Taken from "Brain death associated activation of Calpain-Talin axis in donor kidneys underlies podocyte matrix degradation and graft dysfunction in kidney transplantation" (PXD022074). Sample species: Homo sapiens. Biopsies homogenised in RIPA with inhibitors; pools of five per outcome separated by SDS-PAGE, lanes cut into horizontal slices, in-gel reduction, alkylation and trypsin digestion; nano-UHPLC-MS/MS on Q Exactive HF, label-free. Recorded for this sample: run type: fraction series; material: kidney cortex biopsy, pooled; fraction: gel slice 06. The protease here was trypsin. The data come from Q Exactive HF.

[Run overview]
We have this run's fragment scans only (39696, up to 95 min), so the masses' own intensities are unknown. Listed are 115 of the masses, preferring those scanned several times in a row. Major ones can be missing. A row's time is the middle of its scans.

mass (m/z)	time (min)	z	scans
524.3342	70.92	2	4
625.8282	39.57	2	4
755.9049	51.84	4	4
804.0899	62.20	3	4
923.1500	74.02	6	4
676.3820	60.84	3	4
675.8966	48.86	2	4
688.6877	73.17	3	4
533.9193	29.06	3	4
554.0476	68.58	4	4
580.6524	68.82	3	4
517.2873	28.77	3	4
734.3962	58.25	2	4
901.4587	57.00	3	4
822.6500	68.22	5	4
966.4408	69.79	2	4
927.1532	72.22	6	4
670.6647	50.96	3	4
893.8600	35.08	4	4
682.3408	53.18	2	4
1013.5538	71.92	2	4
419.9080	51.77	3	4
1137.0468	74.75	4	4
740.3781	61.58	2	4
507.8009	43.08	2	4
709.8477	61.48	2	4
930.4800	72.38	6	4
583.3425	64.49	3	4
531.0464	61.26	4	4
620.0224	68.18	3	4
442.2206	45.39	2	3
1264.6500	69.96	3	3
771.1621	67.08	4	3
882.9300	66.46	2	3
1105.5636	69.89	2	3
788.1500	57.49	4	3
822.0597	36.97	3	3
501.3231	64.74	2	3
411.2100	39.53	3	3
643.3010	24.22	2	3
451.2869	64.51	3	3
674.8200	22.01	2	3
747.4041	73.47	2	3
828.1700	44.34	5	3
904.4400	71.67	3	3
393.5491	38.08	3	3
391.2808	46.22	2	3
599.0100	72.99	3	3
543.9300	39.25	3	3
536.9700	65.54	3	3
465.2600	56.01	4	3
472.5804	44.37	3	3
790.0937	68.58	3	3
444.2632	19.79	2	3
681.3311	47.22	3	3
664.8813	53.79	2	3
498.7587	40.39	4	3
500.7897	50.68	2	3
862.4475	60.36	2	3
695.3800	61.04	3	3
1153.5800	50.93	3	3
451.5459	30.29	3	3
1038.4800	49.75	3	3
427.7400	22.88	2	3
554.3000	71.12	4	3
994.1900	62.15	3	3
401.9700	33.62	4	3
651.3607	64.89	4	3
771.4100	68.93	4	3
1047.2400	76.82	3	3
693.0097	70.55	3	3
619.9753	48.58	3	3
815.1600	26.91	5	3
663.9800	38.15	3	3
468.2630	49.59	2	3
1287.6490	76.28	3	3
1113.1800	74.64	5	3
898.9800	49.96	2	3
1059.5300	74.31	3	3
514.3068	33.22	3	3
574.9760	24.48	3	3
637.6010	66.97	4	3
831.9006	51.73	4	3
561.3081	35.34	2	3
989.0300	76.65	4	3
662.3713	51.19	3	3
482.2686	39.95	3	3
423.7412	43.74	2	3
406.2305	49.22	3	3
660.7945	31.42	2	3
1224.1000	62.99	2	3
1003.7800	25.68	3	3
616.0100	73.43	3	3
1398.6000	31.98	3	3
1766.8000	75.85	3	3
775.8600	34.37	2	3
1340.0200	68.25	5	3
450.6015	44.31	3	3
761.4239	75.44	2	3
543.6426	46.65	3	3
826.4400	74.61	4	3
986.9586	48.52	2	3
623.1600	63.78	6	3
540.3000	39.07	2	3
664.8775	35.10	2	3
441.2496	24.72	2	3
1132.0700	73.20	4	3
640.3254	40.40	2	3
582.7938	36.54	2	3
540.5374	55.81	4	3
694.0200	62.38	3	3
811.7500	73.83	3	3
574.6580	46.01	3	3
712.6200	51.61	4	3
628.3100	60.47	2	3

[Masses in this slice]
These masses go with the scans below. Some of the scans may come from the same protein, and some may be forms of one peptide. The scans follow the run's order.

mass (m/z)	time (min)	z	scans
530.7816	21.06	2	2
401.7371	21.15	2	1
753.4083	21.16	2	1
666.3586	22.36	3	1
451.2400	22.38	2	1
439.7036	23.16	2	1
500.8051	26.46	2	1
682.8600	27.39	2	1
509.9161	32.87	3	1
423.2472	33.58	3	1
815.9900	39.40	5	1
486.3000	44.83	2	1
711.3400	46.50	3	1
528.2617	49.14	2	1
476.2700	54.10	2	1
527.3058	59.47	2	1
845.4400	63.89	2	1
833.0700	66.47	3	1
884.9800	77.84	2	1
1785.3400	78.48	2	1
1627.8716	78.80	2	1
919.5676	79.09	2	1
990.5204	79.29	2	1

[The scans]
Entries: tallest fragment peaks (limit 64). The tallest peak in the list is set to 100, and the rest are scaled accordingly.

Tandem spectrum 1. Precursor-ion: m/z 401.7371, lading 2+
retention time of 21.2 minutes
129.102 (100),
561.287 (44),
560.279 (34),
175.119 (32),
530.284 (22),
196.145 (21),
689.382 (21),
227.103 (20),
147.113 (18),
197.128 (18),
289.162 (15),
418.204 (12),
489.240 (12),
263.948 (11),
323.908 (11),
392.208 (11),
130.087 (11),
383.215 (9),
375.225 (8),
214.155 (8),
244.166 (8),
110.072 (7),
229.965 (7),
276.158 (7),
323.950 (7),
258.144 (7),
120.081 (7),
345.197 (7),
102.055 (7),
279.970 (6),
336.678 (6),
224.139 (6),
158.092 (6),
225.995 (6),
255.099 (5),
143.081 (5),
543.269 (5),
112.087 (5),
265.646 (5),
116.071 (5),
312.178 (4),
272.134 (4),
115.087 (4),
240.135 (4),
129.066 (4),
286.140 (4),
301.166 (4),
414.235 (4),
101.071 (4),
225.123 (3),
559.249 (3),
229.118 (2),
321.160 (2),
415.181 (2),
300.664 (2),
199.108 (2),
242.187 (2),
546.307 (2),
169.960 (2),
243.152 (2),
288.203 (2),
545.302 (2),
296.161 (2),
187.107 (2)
Hits:
1. IKADVEK (confidence 0.70)
2. something else (confidence 0.30)
Matched peaks: imm E = 102.055, y1-H2O = 129.102, y1-NH3 = 130.087, y1 = 147.113, b2 = 242.187, y2-H2O = 258.144, y2 = 276.158, int ADV = 286.140, y6-NH3(2+) = 336.678, y6(2+) = 345.197, y3 = 375.225, int KADV = 414.235, int ADVE = 415.181, y5-H2O = 543.269, y5 = 561.287, y6 = 689.382

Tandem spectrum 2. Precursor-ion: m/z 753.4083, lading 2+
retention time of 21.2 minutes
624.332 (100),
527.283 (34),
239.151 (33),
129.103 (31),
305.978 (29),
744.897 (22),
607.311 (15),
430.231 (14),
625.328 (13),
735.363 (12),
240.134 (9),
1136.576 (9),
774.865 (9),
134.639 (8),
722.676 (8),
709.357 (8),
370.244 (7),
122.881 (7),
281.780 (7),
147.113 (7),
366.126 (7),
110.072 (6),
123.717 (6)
Hits:
1. QKIQQQQPPPGEK (confidence 0.99)
Matched peaks: y1-H2O = 129.103, y1 = 147.113, b2-H2O = 239.151, b2-NH3 = 240.134, b3 = 370.244, y4 = 430.231, y5 = 527.283, y6-NH3 = 607.311, y6 = 624.332, y11(2+) = 625.328, y7-NH3 = 735.363, p-NH3(2+) = 744.897, y10 = 1136.576

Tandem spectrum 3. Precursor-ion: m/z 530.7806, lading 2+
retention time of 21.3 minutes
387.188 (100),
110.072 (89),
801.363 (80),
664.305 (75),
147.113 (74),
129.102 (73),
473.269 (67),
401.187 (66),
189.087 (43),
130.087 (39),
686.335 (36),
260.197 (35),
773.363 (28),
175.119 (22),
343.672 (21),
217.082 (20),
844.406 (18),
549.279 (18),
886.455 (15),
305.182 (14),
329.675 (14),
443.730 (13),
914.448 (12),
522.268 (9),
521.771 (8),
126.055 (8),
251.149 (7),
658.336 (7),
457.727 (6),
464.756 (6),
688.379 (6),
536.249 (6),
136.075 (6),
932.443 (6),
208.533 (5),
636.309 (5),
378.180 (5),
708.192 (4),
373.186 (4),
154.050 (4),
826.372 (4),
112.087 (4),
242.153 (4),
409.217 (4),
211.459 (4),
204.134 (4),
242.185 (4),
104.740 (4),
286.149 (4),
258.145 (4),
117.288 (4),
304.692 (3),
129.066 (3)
Hits:
1. DTRYQHLK (confidence 0.99)
Matched peaks: imm H = 110.072, imm R-NH3 = 112.087, y1-H2O = 129.102, y1-NH3 = 130.087, imm Y = 136.075, y1 = 147.113, a2 = 189.087, b2 = 217.082, y2-H2O = 242.185, int HL = 251.149, y2 = 260.197, b3 = 373.186, b6(2+) = 401.187, b7(2+) = 457.727, y7-NH3(2+) = 464.756, y7(2+) = 473.269, p-H2O(2+) = 521.771, p-NH3(2+) = 522.268, b4 = 536.249, int TRYQ = 549.279, a5 = 636.309, b5 = 664.305, y5 = 688.379, b6 = 801.363, a7 = 886.455, b7 = 914.448

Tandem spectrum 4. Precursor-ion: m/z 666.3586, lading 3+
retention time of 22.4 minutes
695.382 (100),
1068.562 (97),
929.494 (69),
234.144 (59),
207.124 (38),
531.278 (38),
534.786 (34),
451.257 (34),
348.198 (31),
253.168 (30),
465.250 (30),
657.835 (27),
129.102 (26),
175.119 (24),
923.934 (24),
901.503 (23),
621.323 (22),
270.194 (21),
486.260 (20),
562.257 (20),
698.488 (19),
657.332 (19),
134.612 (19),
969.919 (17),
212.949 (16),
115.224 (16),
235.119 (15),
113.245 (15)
Hits:
1. LRPEAQPHPSAGPKPAESK (confidence 0.90)
Matched peaks: y1-H2O = 129.102, b3-H2O(2+) = 175.119, int PH-CO = 207.124, y2 = 234.144, int PH = 235.119, b2-NH3 = 253.168, b2 = 270.194, b6(2+) = 348.198, b8(2+) = 465.250, y10(2+) = 486.260, y5 = 531.278, y11(2+) = 534.786, b12(2+) = 621.323, b6 = 695.382, a8 = 901.503, b8 = 929.494, y11 = 1068.562

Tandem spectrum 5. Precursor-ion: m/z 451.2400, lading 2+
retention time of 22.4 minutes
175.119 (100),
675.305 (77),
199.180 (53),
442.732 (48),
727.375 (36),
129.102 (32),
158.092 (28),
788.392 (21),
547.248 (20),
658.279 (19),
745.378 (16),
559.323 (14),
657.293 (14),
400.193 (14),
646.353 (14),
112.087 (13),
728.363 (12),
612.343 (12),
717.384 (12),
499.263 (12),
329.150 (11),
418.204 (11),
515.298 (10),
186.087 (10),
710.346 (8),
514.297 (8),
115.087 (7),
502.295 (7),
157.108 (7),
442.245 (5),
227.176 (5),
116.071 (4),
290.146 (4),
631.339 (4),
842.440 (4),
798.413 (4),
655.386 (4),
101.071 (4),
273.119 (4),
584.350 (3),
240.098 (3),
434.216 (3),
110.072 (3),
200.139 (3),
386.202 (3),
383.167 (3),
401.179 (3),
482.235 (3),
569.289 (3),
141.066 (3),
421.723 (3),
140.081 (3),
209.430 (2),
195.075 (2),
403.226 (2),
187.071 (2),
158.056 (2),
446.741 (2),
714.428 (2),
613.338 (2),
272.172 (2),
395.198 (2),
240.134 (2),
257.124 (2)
Hits:
1. IIQENER (confidence 0.95)
Matched peaks: imm Q = 101.071, imm R-NH3 = 112.087, y1-H2O = 157.108, y1-NH3 = 158.092, y1 = 175.119, a2 = 199.180, b2 = 227.176, y5-H2O(2+) = 329.150, y3-H2O = 400.193, y3-NH3 = 401.179, y3 = 418.204, p-NH3(2+) = 442.732, y4 = 547.248, y5-H2O = 657.293, y5-NH3 = 658.279, y5 = 675.305, y6 = 788.392
Further peaks fit a co-eluting peptide: NAASPTSVR/2 at m/z 451.74, with b2 = 186.087, b3 = 257.124, y5 = 559.323, y6 = 646.353, y7 = 717.384

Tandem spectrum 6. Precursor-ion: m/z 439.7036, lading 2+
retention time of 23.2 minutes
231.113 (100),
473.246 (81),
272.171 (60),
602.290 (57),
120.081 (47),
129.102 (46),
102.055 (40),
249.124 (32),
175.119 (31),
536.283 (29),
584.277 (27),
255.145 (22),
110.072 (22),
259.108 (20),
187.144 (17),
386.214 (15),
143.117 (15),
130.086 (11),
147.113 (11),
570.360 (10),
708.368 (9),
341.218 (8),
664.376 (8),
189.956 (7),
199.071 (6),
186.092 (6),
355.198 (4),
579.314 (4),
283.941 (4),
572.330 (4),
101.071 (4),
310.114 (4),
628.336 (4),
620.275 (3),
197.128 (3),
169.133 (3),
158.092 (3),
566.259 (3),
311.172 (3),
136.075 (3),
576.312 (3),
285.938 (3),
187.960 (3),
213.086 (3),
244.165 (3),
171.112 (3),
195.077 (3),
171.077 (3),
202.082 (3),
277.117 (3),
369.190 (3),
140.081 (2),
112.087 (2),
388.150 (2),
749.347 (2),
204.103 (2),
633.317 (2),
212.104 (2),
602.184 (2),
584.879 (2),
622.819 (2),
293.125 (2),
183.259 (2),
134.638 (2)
Hits:
1. EFESNPR (confidence 0.99)
Matched peaks: a1 = 102.055, imm R-NH3 = 112.087, imm F = 120.081, y1-NH3 = 158.092, y1 = 175.119, int SN = 202.082, int NP = 212.104, a2 = 249.124, y2-NH3 = 255.145, b2-H2O = 259.108, y2 = 272.171, b2 = 277.117, y3-NH3 = 369.190, y3 = 386.214, b3-H2O = 388.150, y4 = 473.246, y5-H2O = 584.277, y5 = 602.290

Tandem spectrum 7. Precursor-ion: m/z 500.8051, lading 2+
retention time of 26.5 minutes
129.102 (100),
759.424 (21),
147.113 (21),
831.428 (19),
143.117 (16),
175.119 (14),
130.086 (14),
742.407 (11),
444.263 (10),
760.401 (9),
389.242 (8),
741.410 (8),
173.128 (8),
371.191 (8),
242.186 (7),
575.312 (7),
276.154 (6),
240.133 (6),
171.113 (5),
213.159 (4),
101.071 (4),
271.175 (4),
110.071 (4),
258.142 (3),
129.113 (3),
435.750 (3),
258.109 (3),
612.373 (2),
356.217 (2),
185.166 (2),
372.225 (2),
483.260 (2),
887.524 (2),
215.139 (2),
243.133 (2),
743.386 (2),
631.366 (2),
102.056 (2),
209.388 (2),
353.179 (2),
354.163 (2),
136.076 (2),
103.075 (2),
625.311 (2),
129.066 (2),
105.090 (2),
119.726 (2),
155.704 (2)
Hits:
1. LKQEILEK (confidence 0.99)
Matched peaks: imm Q = 101.071, imm E = 102.056, y1-H2O = 129.102, y1-NH3 = 130.086, y1 = 147.113, b2 = 242.186, y2-H2O = 258.142, y2 = 276.154, int EIL = 356.217, int QEI = 371.191, y3 = 389.242, y7-NH3(2+) = 435.750, y7(2+) = 444.263, b5 = 612.373, y5 = 631.366, y6-H2O = 741.410, y6-NH3 = 742.407, y6 = 759.424, y7 = 887.524

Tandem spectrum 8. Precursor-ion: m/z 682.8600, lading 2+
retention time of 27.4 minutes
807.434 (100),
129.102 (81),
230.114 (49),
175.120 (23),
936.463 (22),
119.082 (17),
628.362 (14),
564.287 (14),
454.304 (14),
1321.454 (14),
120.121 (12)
Hits:
1. TQAKEPGTYTLR (confidence 0.90)
Matched peaks: y1 = 175.120, b2 = 230.114, y7 = 807.434, y8 = 936.463

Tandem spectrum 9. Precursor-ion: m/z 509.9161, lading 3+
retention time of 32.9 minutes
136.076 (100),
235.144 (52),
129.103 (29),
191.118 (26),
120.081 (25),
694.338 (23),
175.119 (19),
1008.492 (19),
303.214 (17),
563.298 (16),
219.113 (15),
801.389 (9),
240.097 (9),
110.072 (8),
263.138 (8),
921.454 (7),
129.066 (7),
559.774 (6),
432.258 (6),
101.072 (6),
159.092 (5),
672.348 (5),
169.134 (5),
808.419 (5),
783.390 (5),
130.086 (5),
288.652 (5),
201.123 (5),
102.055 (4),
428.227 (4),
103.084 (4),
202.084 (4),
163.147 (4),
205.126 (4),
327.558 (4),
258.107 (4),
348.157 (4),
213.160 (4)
Hits:
1. YVEQSNLMMEKR (confidence 0.99)
Matched peaks: imm Q = 101.072, imm E = 102.055, imm Y = 136.076, y1 = 175.119, int SN = 202.084, a2 = 235.144, int EQ-H2O = 240.097, int EQ = 258.107, b2 = 263.138, y2 = 303.214, y3 = 432.258, y9-H2O(2+) = 559.774, y4 = 563.298, y5 = 694.338, y7 = 921.454, y8 = 1008.492

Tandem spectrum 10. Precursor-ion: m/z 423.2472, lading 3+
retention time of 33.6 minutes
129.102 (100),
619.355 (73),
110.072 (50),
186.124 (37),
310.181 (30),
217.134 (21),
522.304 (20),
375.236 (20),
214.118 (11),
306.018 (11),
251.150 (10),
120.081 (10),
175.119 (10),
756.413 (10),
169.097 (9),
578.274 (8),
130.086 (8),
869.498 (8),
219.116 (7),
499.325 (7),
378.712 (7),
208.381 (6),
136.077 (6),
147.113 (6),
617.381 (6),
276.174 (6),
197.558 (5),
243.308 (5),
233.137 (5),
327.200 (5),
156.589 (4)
Hits:
1. GKNVIHPFLSR (confidence 0.99)
Matched peaks: imm H = 110.072, imm F = 120.081, b2-NH3 = 169.097, y1 = 175.119, b2 = 186.124, int NV = 214.118, int IH = 251.150, y5(2+) = 310.181, int NVI = 327.200, y3 = 375.236, y6(2+) = 378.712, y4 = 522.304, y5 = 619.355, y6 = 756.413, y7 = 869.498

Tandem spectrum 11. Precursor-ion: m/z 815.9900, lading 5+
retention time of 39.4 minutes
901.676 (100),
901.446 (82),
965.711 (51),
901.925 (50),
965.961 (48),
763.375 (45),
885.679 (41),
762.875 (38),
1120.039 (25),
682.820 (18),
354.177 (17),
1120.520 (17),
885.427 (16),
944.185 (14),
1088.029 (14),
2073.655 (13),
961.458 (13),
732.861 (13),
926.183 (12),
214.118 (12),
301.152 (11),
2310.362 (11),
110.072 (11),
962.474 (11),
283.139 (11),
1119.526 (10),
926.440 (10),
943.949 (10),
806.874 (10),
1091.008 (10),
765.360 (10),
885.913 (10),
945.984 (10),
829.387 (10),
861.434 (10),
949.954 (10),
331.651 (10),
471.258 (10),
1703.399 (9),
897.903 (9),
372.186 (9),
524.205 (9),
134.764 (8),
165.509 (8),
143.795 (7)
Hits:
1. TAQGLEGLVSDSAC[Carbamidomethyl]TVGTIDAEQLSDTDSVQM[Oxidation]FLELEK with an M+2 precursor (confidence 0.45)
2. something else (confidence 0.55)
Matched peaks: b3-H2O = 283.139, b3 = 301.152, b5 = 471.258, y14(2+) = 829.387, y16(2+) = 949.954

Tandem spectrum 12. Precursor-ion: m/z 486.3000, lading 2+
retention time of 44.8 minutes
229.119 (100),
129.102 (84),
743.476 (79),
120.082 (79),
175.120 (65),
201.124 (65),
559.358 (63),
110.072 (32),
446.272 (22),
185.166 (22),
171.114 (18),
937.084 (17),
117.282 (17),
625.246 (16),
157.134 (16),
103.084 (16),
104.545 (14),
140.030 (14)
Hits:
1. VEAILLASR (confidence 0.75)
2. something else (confidence 0.25)
Matched peaks: y1 = 175.120, a2 = 201.124, b2 = 229.119, y4 = 446.272, y5 = 559.358, y7 = 743.476

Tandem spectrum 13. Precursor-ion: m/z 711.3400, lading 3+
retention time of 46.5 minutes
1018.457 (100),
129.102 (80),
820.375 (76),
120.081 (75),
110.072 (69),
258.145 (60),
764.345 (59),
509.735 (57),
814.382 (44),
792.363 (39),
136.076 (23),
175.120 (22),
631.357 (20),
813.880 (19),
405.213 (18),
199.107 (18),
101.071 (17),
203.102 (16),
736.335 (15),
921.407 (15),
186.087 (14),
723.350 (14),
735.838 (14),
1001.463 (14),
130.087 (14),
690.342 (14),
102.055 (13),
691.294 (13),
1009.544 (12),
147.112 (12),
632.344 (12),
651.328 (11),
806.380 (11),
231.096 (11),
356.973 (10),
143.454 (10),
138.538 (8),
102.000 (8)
Hits:
1. EGQKADFPAGIPEC[Carbamidomethyl]GTDALR (confidence 0.90)
Matched peaks: imm Q = 101.071, a1 = 102.055, imm F = 120.081, y1 = 175.120, y9(2+) = 509.735, y6 = 632.344, y7 = 792.363, y8 = 921.407, b10 = 1001.463, y9 = 1018.457

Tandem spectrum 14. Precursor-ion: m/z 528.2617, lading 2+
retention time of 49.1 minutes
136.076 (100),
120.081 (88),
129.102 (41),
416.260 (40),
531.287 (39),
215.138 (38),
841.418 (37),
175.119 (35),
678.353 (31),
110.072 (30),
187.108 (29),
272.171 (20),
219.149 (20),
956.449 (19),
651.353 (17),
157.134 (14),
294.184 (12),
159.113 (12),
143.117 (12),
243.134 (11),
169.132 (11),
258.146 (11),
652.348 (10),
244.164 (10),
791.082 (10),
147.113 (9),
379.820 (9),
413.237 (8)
Hits:
1. VDYFDLQR (confidence 0.99)
Matched peaks: imm F = 120.081, imm Y = 136.076, y1 = 175.119, a2 = 187.108, y3 = 416.260, y4 = 531.287, y5 = 678.353, y6 = 841.418, y7 = 956.449

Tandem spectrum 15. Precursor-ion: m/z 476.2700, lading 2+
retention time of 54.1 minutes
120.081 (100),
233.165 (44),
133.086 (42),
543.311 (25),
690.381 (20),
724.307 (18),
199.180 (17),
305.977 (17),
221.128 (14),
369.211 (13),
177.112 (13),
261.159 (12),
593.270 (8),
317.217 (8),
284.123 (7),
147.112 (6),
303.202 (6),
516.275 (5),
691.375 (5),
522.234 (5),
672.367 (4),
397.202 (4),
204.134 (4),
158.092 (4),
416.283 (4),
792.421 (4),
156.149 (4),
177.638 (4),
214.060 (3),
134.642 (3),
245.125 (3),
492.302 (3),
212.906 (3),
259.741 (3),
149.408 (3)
Hits:
1. LFRHHNK (confidence 0.60)
2. FLFPEGIK with an M+1 precursor (confidence 0.05)
3. something else (confidence 0.35)
Matched peaks for the first candidate: imm F = 120.081, y1 = 147.112, a2 = 233.165, b2 = 261.159, b5 = 691.375

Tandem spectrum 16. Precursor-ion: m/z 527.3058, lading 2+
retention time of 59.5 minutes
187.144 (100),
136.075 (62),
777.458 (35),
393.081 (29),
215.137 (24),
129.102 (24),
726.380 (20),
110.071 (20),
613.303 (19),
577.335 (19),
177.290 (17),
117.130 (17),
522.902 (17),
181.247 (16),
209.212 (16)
Hits:
1. TLLLMSFTK (confidence 0.85)
2. something else (confidence 0.15)
Matched peaks: y1-H2O = 129.102, a2 = 187.144, b2 = 215.137, y5 = 613.303, y6 = 726.380

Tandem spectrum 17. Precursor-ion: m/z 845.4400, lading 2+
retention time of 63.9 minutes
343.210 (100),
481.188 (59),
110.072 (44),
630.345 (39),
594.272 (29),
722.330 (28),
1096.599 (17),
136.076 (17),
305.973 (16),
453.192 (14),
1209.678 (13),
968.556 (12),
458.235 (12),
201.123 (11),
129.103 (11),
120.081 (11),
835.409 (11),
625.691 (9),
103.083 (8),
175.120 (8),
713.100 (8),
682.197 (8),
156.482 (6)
Hits:
1. C[Pyro-carbamidomethyl]SIHLQLQGLVDPAR (confidence 0.70)
2. something else (confidence 0.30)
Matched peaks: imm H = 110.072, y1 = 175.120, int SI = 201.123, y3 = 343.210, a4 = 453.192, y4 = 458.235, b4 = 481.188, b5 = 594.272, b6 = 722.330, b7 = 835.409, y9 = 968.556, y10 = 1096.599

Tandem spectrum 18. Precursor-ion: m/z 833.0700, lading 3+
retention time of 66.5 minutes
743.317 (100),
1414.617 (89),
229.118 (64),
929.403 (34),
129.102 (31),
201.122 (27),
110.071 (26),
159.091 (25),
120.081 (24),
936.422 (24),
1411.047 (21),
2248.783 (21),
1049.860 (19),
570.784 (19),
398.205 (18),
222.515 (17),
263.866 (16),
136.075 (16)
Hits:
1. VEEAGLQELIPTTWWPHC[Carbamidomethyl]SSR with an M+1 precursor (confidence 0.55)
2. something else (confidence 0.45)
Matched peaks: imm H = 110.071, imm W = 159.091, a2 = 201.122, b2 = 229.118, y6 = 743.317, y7 = 929.403, y11 = 1414.617

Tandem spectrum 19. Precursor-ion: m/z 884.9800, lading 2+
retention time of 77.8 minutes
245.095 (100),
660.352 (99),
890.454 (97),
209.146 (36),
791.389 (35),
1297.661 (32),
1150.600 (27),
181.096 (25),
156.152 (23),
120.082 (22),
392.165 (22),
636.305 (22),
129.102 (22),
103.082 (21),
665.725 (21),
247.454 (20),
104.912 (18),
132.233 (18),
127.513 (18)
Hits:
1. ILPM[Oxidation]FFIVMPGMISR with an M+1 precursor (confidence 0.80)
2. ILP[Oxidation]MFFIVMPGMISR with an M+1 precursor (confidence 0.10)
Matched peaks for the first candidate: imm F = 120.082, int PM[Oxidation] = 245.095, int PM[Oxidation]F = 392.165, y6 = 660.352, y7 = 791.389, y8 = 890.454, y10 = 1150.600, y11 = 1297.661

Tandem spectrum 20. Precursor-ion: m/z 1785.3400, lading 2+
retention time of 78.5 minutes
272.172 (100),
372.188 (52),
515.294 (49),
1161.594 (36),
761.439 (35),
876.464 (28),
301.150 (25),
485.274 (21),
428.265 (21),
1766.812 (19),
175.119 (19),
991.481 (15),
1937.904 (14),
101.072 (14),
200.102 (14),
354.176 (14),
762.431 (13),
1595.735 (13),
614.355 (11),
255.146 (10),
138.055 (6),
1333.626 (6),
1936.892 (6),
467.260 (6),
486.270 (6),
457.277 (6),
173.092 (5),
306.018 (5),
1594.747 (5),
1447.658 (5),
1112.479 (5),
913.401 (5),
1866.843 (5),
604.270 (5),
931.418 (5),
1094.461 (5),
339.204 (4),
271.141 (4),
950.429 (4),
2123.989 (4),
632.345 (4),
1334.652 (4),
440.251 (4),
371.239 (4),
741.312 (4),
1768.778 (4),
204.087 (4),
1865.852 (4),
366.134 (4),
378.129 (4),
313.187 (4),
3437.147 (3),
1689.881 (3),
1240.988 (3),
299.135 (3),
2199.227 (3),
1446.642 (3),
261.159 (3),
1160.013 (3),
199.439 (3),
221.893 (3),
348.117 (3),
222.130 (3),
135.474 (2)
Hits:
1. TAQAIFDDSYLGYSVAVGDFNGDGIDDFVSGVPR with an M+2 precursor (confidence 0.90)
2. TAQAIFDDSYLGYSVAVGDFN[Deamidated]GDGIDDFVSGVPR with an M+1 precursor (confidence 0.05)
Matched peaks for the first candidate: imm Q = 101.072, b2 = 173.092, y1 = 175.119, int AQ = 200.102, y2-NH3 = 255.146, int IF = 261.159, int AQA = 271.141, y2 = 272.172, b3 = 301.150, int QAI = 313.187, b4-H2O = 354.176, y3 = 371.239, b4 = 372.188, int FDD = 378.129, y4 = 428.265, a5 = 457.277, b5-H2O = 467.260, b5 = 485.274, y5 = 515.294, y6 = 614.355, b6 = 632.345, y7 = 761.439, y8 = 876.464, b9-H2O = 931.418, y9 = 991.481, b10-H2O = 1094.461, b10 = 1112.479, y11 = 1161.594, y13 = 1333.626, y14 = 1447.658, y15 = 1594.747, y17 = 1766.812, y18 = 1865.852, y18 M+1 = 1866.843, y19 = 1936.892, y19 M+1 = 1937.904

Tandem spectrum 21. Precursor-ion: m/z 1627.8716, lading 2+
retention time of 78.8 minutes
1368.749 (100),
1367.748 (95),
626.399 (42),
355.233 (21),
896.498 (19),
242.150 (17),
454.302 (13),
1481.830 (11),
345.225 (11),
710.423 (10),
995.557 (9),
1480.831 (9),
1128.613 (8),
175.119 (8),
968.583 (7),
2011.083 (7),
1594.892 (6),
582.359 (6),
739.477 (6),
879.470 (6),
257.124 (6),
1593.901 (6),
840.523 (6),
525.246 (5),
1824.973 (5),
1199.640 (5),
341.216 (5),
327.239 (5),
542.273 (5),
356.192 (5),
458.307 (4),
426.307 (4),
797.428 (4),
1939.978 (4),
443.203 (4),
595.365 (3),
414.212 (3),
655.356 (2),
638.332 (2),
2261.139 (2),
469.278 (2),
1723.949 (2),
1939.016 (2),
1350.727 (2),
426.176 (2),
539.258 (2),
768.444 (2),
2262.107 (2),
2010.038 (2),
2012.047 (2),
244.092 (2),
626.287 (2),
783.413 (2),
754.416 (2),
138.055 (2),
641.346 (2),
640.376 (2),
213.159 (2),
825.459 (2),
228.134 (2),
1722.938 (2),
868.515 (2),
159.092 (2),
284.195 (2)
Hits:
1. AAVLVQQWVSYADTELIPAAC[Carbamidomethyl]GATLPALGLR (confidence 0.99)
Matched peaks: imm W = 159.092, y1 = 175.119, int VL = 213.159, int VQ = 228.134, b3 = 242.150, int QQ = 257.124, int AVL = 284.195, a4 = 327.239, int LVQ = 341.216, y3 = 345.225, b4 = 355.233, int VQQ = 356.192, int QWV = 414.212, a5 = 426.307, int QQW = 443.203, b5 = 454.302, y4 = 458.307, int LVQQ = 469.278, int VQQW = 542.273, b6 = 582.359, y6 = 626.399, b7 = 710.423, y7 = 739.477, y8 = 840.523, b8-NH3 = 879.470, b8 = 896.498, y10 = 968.583, b9 = 995.557, y11 = 1128.613, y12 = 1199.640, y14-NH3 = 1350.727, y14 = 1367.748, y14 M+1 = 1368.749, y15 = 1480.831, y15 M+1 = 1481.830, y16 = 1593.901, y16 M+1 = 1594.892, y17 = 1722.938, y17 M+1 = 1723.949, y19 = 1939.016, y20 = 2010.038

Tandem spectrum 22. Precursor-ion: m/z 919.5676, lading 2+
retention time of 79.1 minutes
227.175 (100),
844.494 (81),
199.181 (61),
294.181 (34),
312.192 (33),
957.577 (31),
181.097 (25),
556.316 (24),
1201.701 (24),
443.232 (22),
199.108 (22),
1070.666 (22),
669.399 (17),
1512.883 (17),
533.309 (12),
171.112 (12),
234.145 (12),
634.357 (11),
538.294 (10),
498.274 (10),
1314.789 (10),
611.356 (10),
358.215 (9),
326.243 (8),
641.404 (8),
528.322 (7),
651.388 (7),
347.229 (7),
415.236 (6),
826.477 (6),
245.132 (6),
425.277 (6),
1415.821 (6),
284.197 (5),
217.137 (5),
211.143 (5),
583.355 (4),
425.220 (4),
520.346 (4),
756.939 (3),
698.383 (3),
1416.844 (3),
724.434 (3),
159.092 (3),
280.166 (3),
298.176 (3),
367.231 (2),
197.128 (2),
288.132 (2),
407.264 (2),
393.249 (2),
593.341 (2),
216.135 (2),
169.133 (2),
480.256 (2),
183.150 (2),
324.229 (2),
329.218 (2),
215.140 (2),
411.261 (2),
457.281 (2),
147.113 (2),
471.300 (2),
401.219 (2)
Hits:
1. LIVPTIMLLPLTWLSK (confidence 0.99)
Matched peaks: y1 = 147.113, imm W = 159.092, int VP-CO = 169.133, int PT-CO = 171.112, int PT-H2O = 181.097, int LP-CO = 183.150, int VP = 197.128, int PT = 199.108, a2 = 199.181, int LP = 211.143, int TI = 215.140, y2-H2O = 216.135, int IM-CO = 217.137, b2 = 227.175, y2 = 234.145, int IM = 245.132, int VPT-H2O = 280.166, int TW = 288.132, int PTI-H2O = 294.181, int VPT = 298.176, int PTI = 312.192, int LLP = 324.229, b3 = 326.243, y3-H2O = 329.218, y3 = 347.229, int IML = 358.215, int LTW = 401.219, int IVPT = 411.261, int LPLT = 425.277, int PTIM = 443.232, int IMLL = 471.300, int PLTW = 498.274, y4 = 533.309, int PTIML = 556.316, int PLTWL = 611.356, y5 = 634.357, int PTIMLL = 669.399, int PLTWLS = 698.383, y13(2+) = 756.939, y7-H2O = 826.477, y7 = 844.494, y8 = 957.577, y9 = 1070.666, y10 = 1201.701, y11 = 1314.789, y12 = 1415.821, y13 = 1512.883

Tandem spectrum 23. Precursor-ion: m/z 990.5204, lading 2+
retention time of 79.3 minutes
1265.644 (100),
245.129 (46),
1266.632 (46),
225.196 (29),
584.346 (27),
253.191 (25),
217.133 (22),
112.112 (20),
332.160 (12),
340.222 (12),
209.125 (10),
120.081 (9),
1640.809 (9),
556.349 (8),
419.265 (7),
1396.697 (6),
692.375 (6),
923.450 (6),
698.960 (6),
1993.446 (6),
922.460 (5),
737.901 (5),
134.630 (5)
Hits:
1. [Delta:H(2)C(2)]-LLSPFMPFVTEELFQR (confidence 0.40)
2. something else (confidence 0.60)
Matched peaks: a1 = 112.112, imm F = 120.081, int PF-CO = 217.133, a2 = 225.196, int PF = 245.129, b2 = 253.191, int SPF = 332.160, b3 = 340.222, b4-H2O = 419.265, a5 = 556.349, b5 = 584.346, y5 = 692.375, y7 = 922.460, y10 = 1265.644, y11 = 1396.697, y13 = 1640.809

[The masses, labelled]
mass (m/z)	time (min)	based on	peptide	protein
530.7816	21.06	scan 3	DTRYQHLK	VARS1
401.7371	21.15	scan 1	IKADVEK (uncertain)	-
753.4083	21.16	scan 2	QKIQQQQPPPGEK	VARS1
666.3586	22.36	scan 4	LRPEAQPHPSAGPKPAESK	TJP1
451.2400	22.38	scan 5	IIQENER	FKBP15
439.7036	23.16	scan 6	EFESNPR	ITGA8
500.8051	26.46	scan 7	LKQEILEK	FKBP15
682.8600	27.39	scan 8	TQAKEPGTYTLR	TRAPPC10
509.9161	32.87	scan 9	YVEQSNLMMEKR	FKBP15
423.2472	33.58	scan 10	GKNVIHPFLSR	VARS1
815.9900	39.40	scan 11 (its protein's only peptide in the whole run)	TAQGLEGLVSDSAC[Carbamidomethyl]TVGTIDAEQLSDTDSVQM[Oxidation]FLELEK with an M+2 precursor (only a guess)	MACF1, if the peptide is right (rests on one peptide)
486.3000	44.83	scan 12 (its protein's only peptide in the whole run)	VEAILLASR (uncertain)	DAAM2, if the peptide is right (rests on one peptide)
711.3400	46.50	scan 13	EGQKADFPAGIPEC[Carbamidomethyl]GTDALR	VARS1
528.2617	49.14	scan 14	VDYFDLQR	RNF123
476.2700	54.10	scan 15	LFRHHNK (uncertain)	DOCK7 (or a close relative), if the peptide is right
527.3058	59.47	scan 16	TLLLMSFTK	TRAPPC10
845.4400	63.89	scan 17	C[Pyro-carbamidomethyl]SIHLQLQGLVDPAR (uncertain)	VARS1, if the peptide is right
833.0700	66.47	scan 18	VEEAGLQELIPTTWWPHC[Carbamidomethyl]SSR with an M+1 precursor (uncertain)	RNF123, if the peptide is right
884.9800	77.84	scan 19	ILPM[Oxidation]FFIVMPGMISR with an M+1 precursor (site uncertain)	SLC5A9
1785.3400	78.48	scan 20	TAQAIFDDSYLGYSVAVGDFNGDGIDDFVSGVPR with an M+2 precursor	ITGAV
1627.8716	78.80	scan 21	AAVLVQQWVSYADTELIPAAC[Carbamidomethyl]GATLPALGLR	VARS1
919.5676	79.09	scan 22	LIVPTIMLLPLTWLSK	MT-ND4
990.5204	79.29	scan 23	[Delta:H(2)C(2)]-LLSPFMPFVTEELFQR (only a guess)	VARS1, if the peptide is right

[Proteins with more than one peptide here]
- Scans 2, 3, 10, 13 and 21: 5 peptides of Valine--tRNA ligase (VARS1, P26640). These scans cover residues 92-122, 251-263, 553-571 and 904-923 of its 1264 residues. Scans 17 and 23 may belong here too.
- Scans 5, 7 and 9: 3 peptides of FK506-binding protein 15 (FKBP15, Q5T1M5). These scans cover residues 570-584 and 605-616 of its 1219 residues.
- Scans 8 and 16: 2 peptides of Trafficking protein particle complex subunit 10 (TRAPPC10, P48553). These scans cover residues 188-196 and 745-756 of its 1259 residues.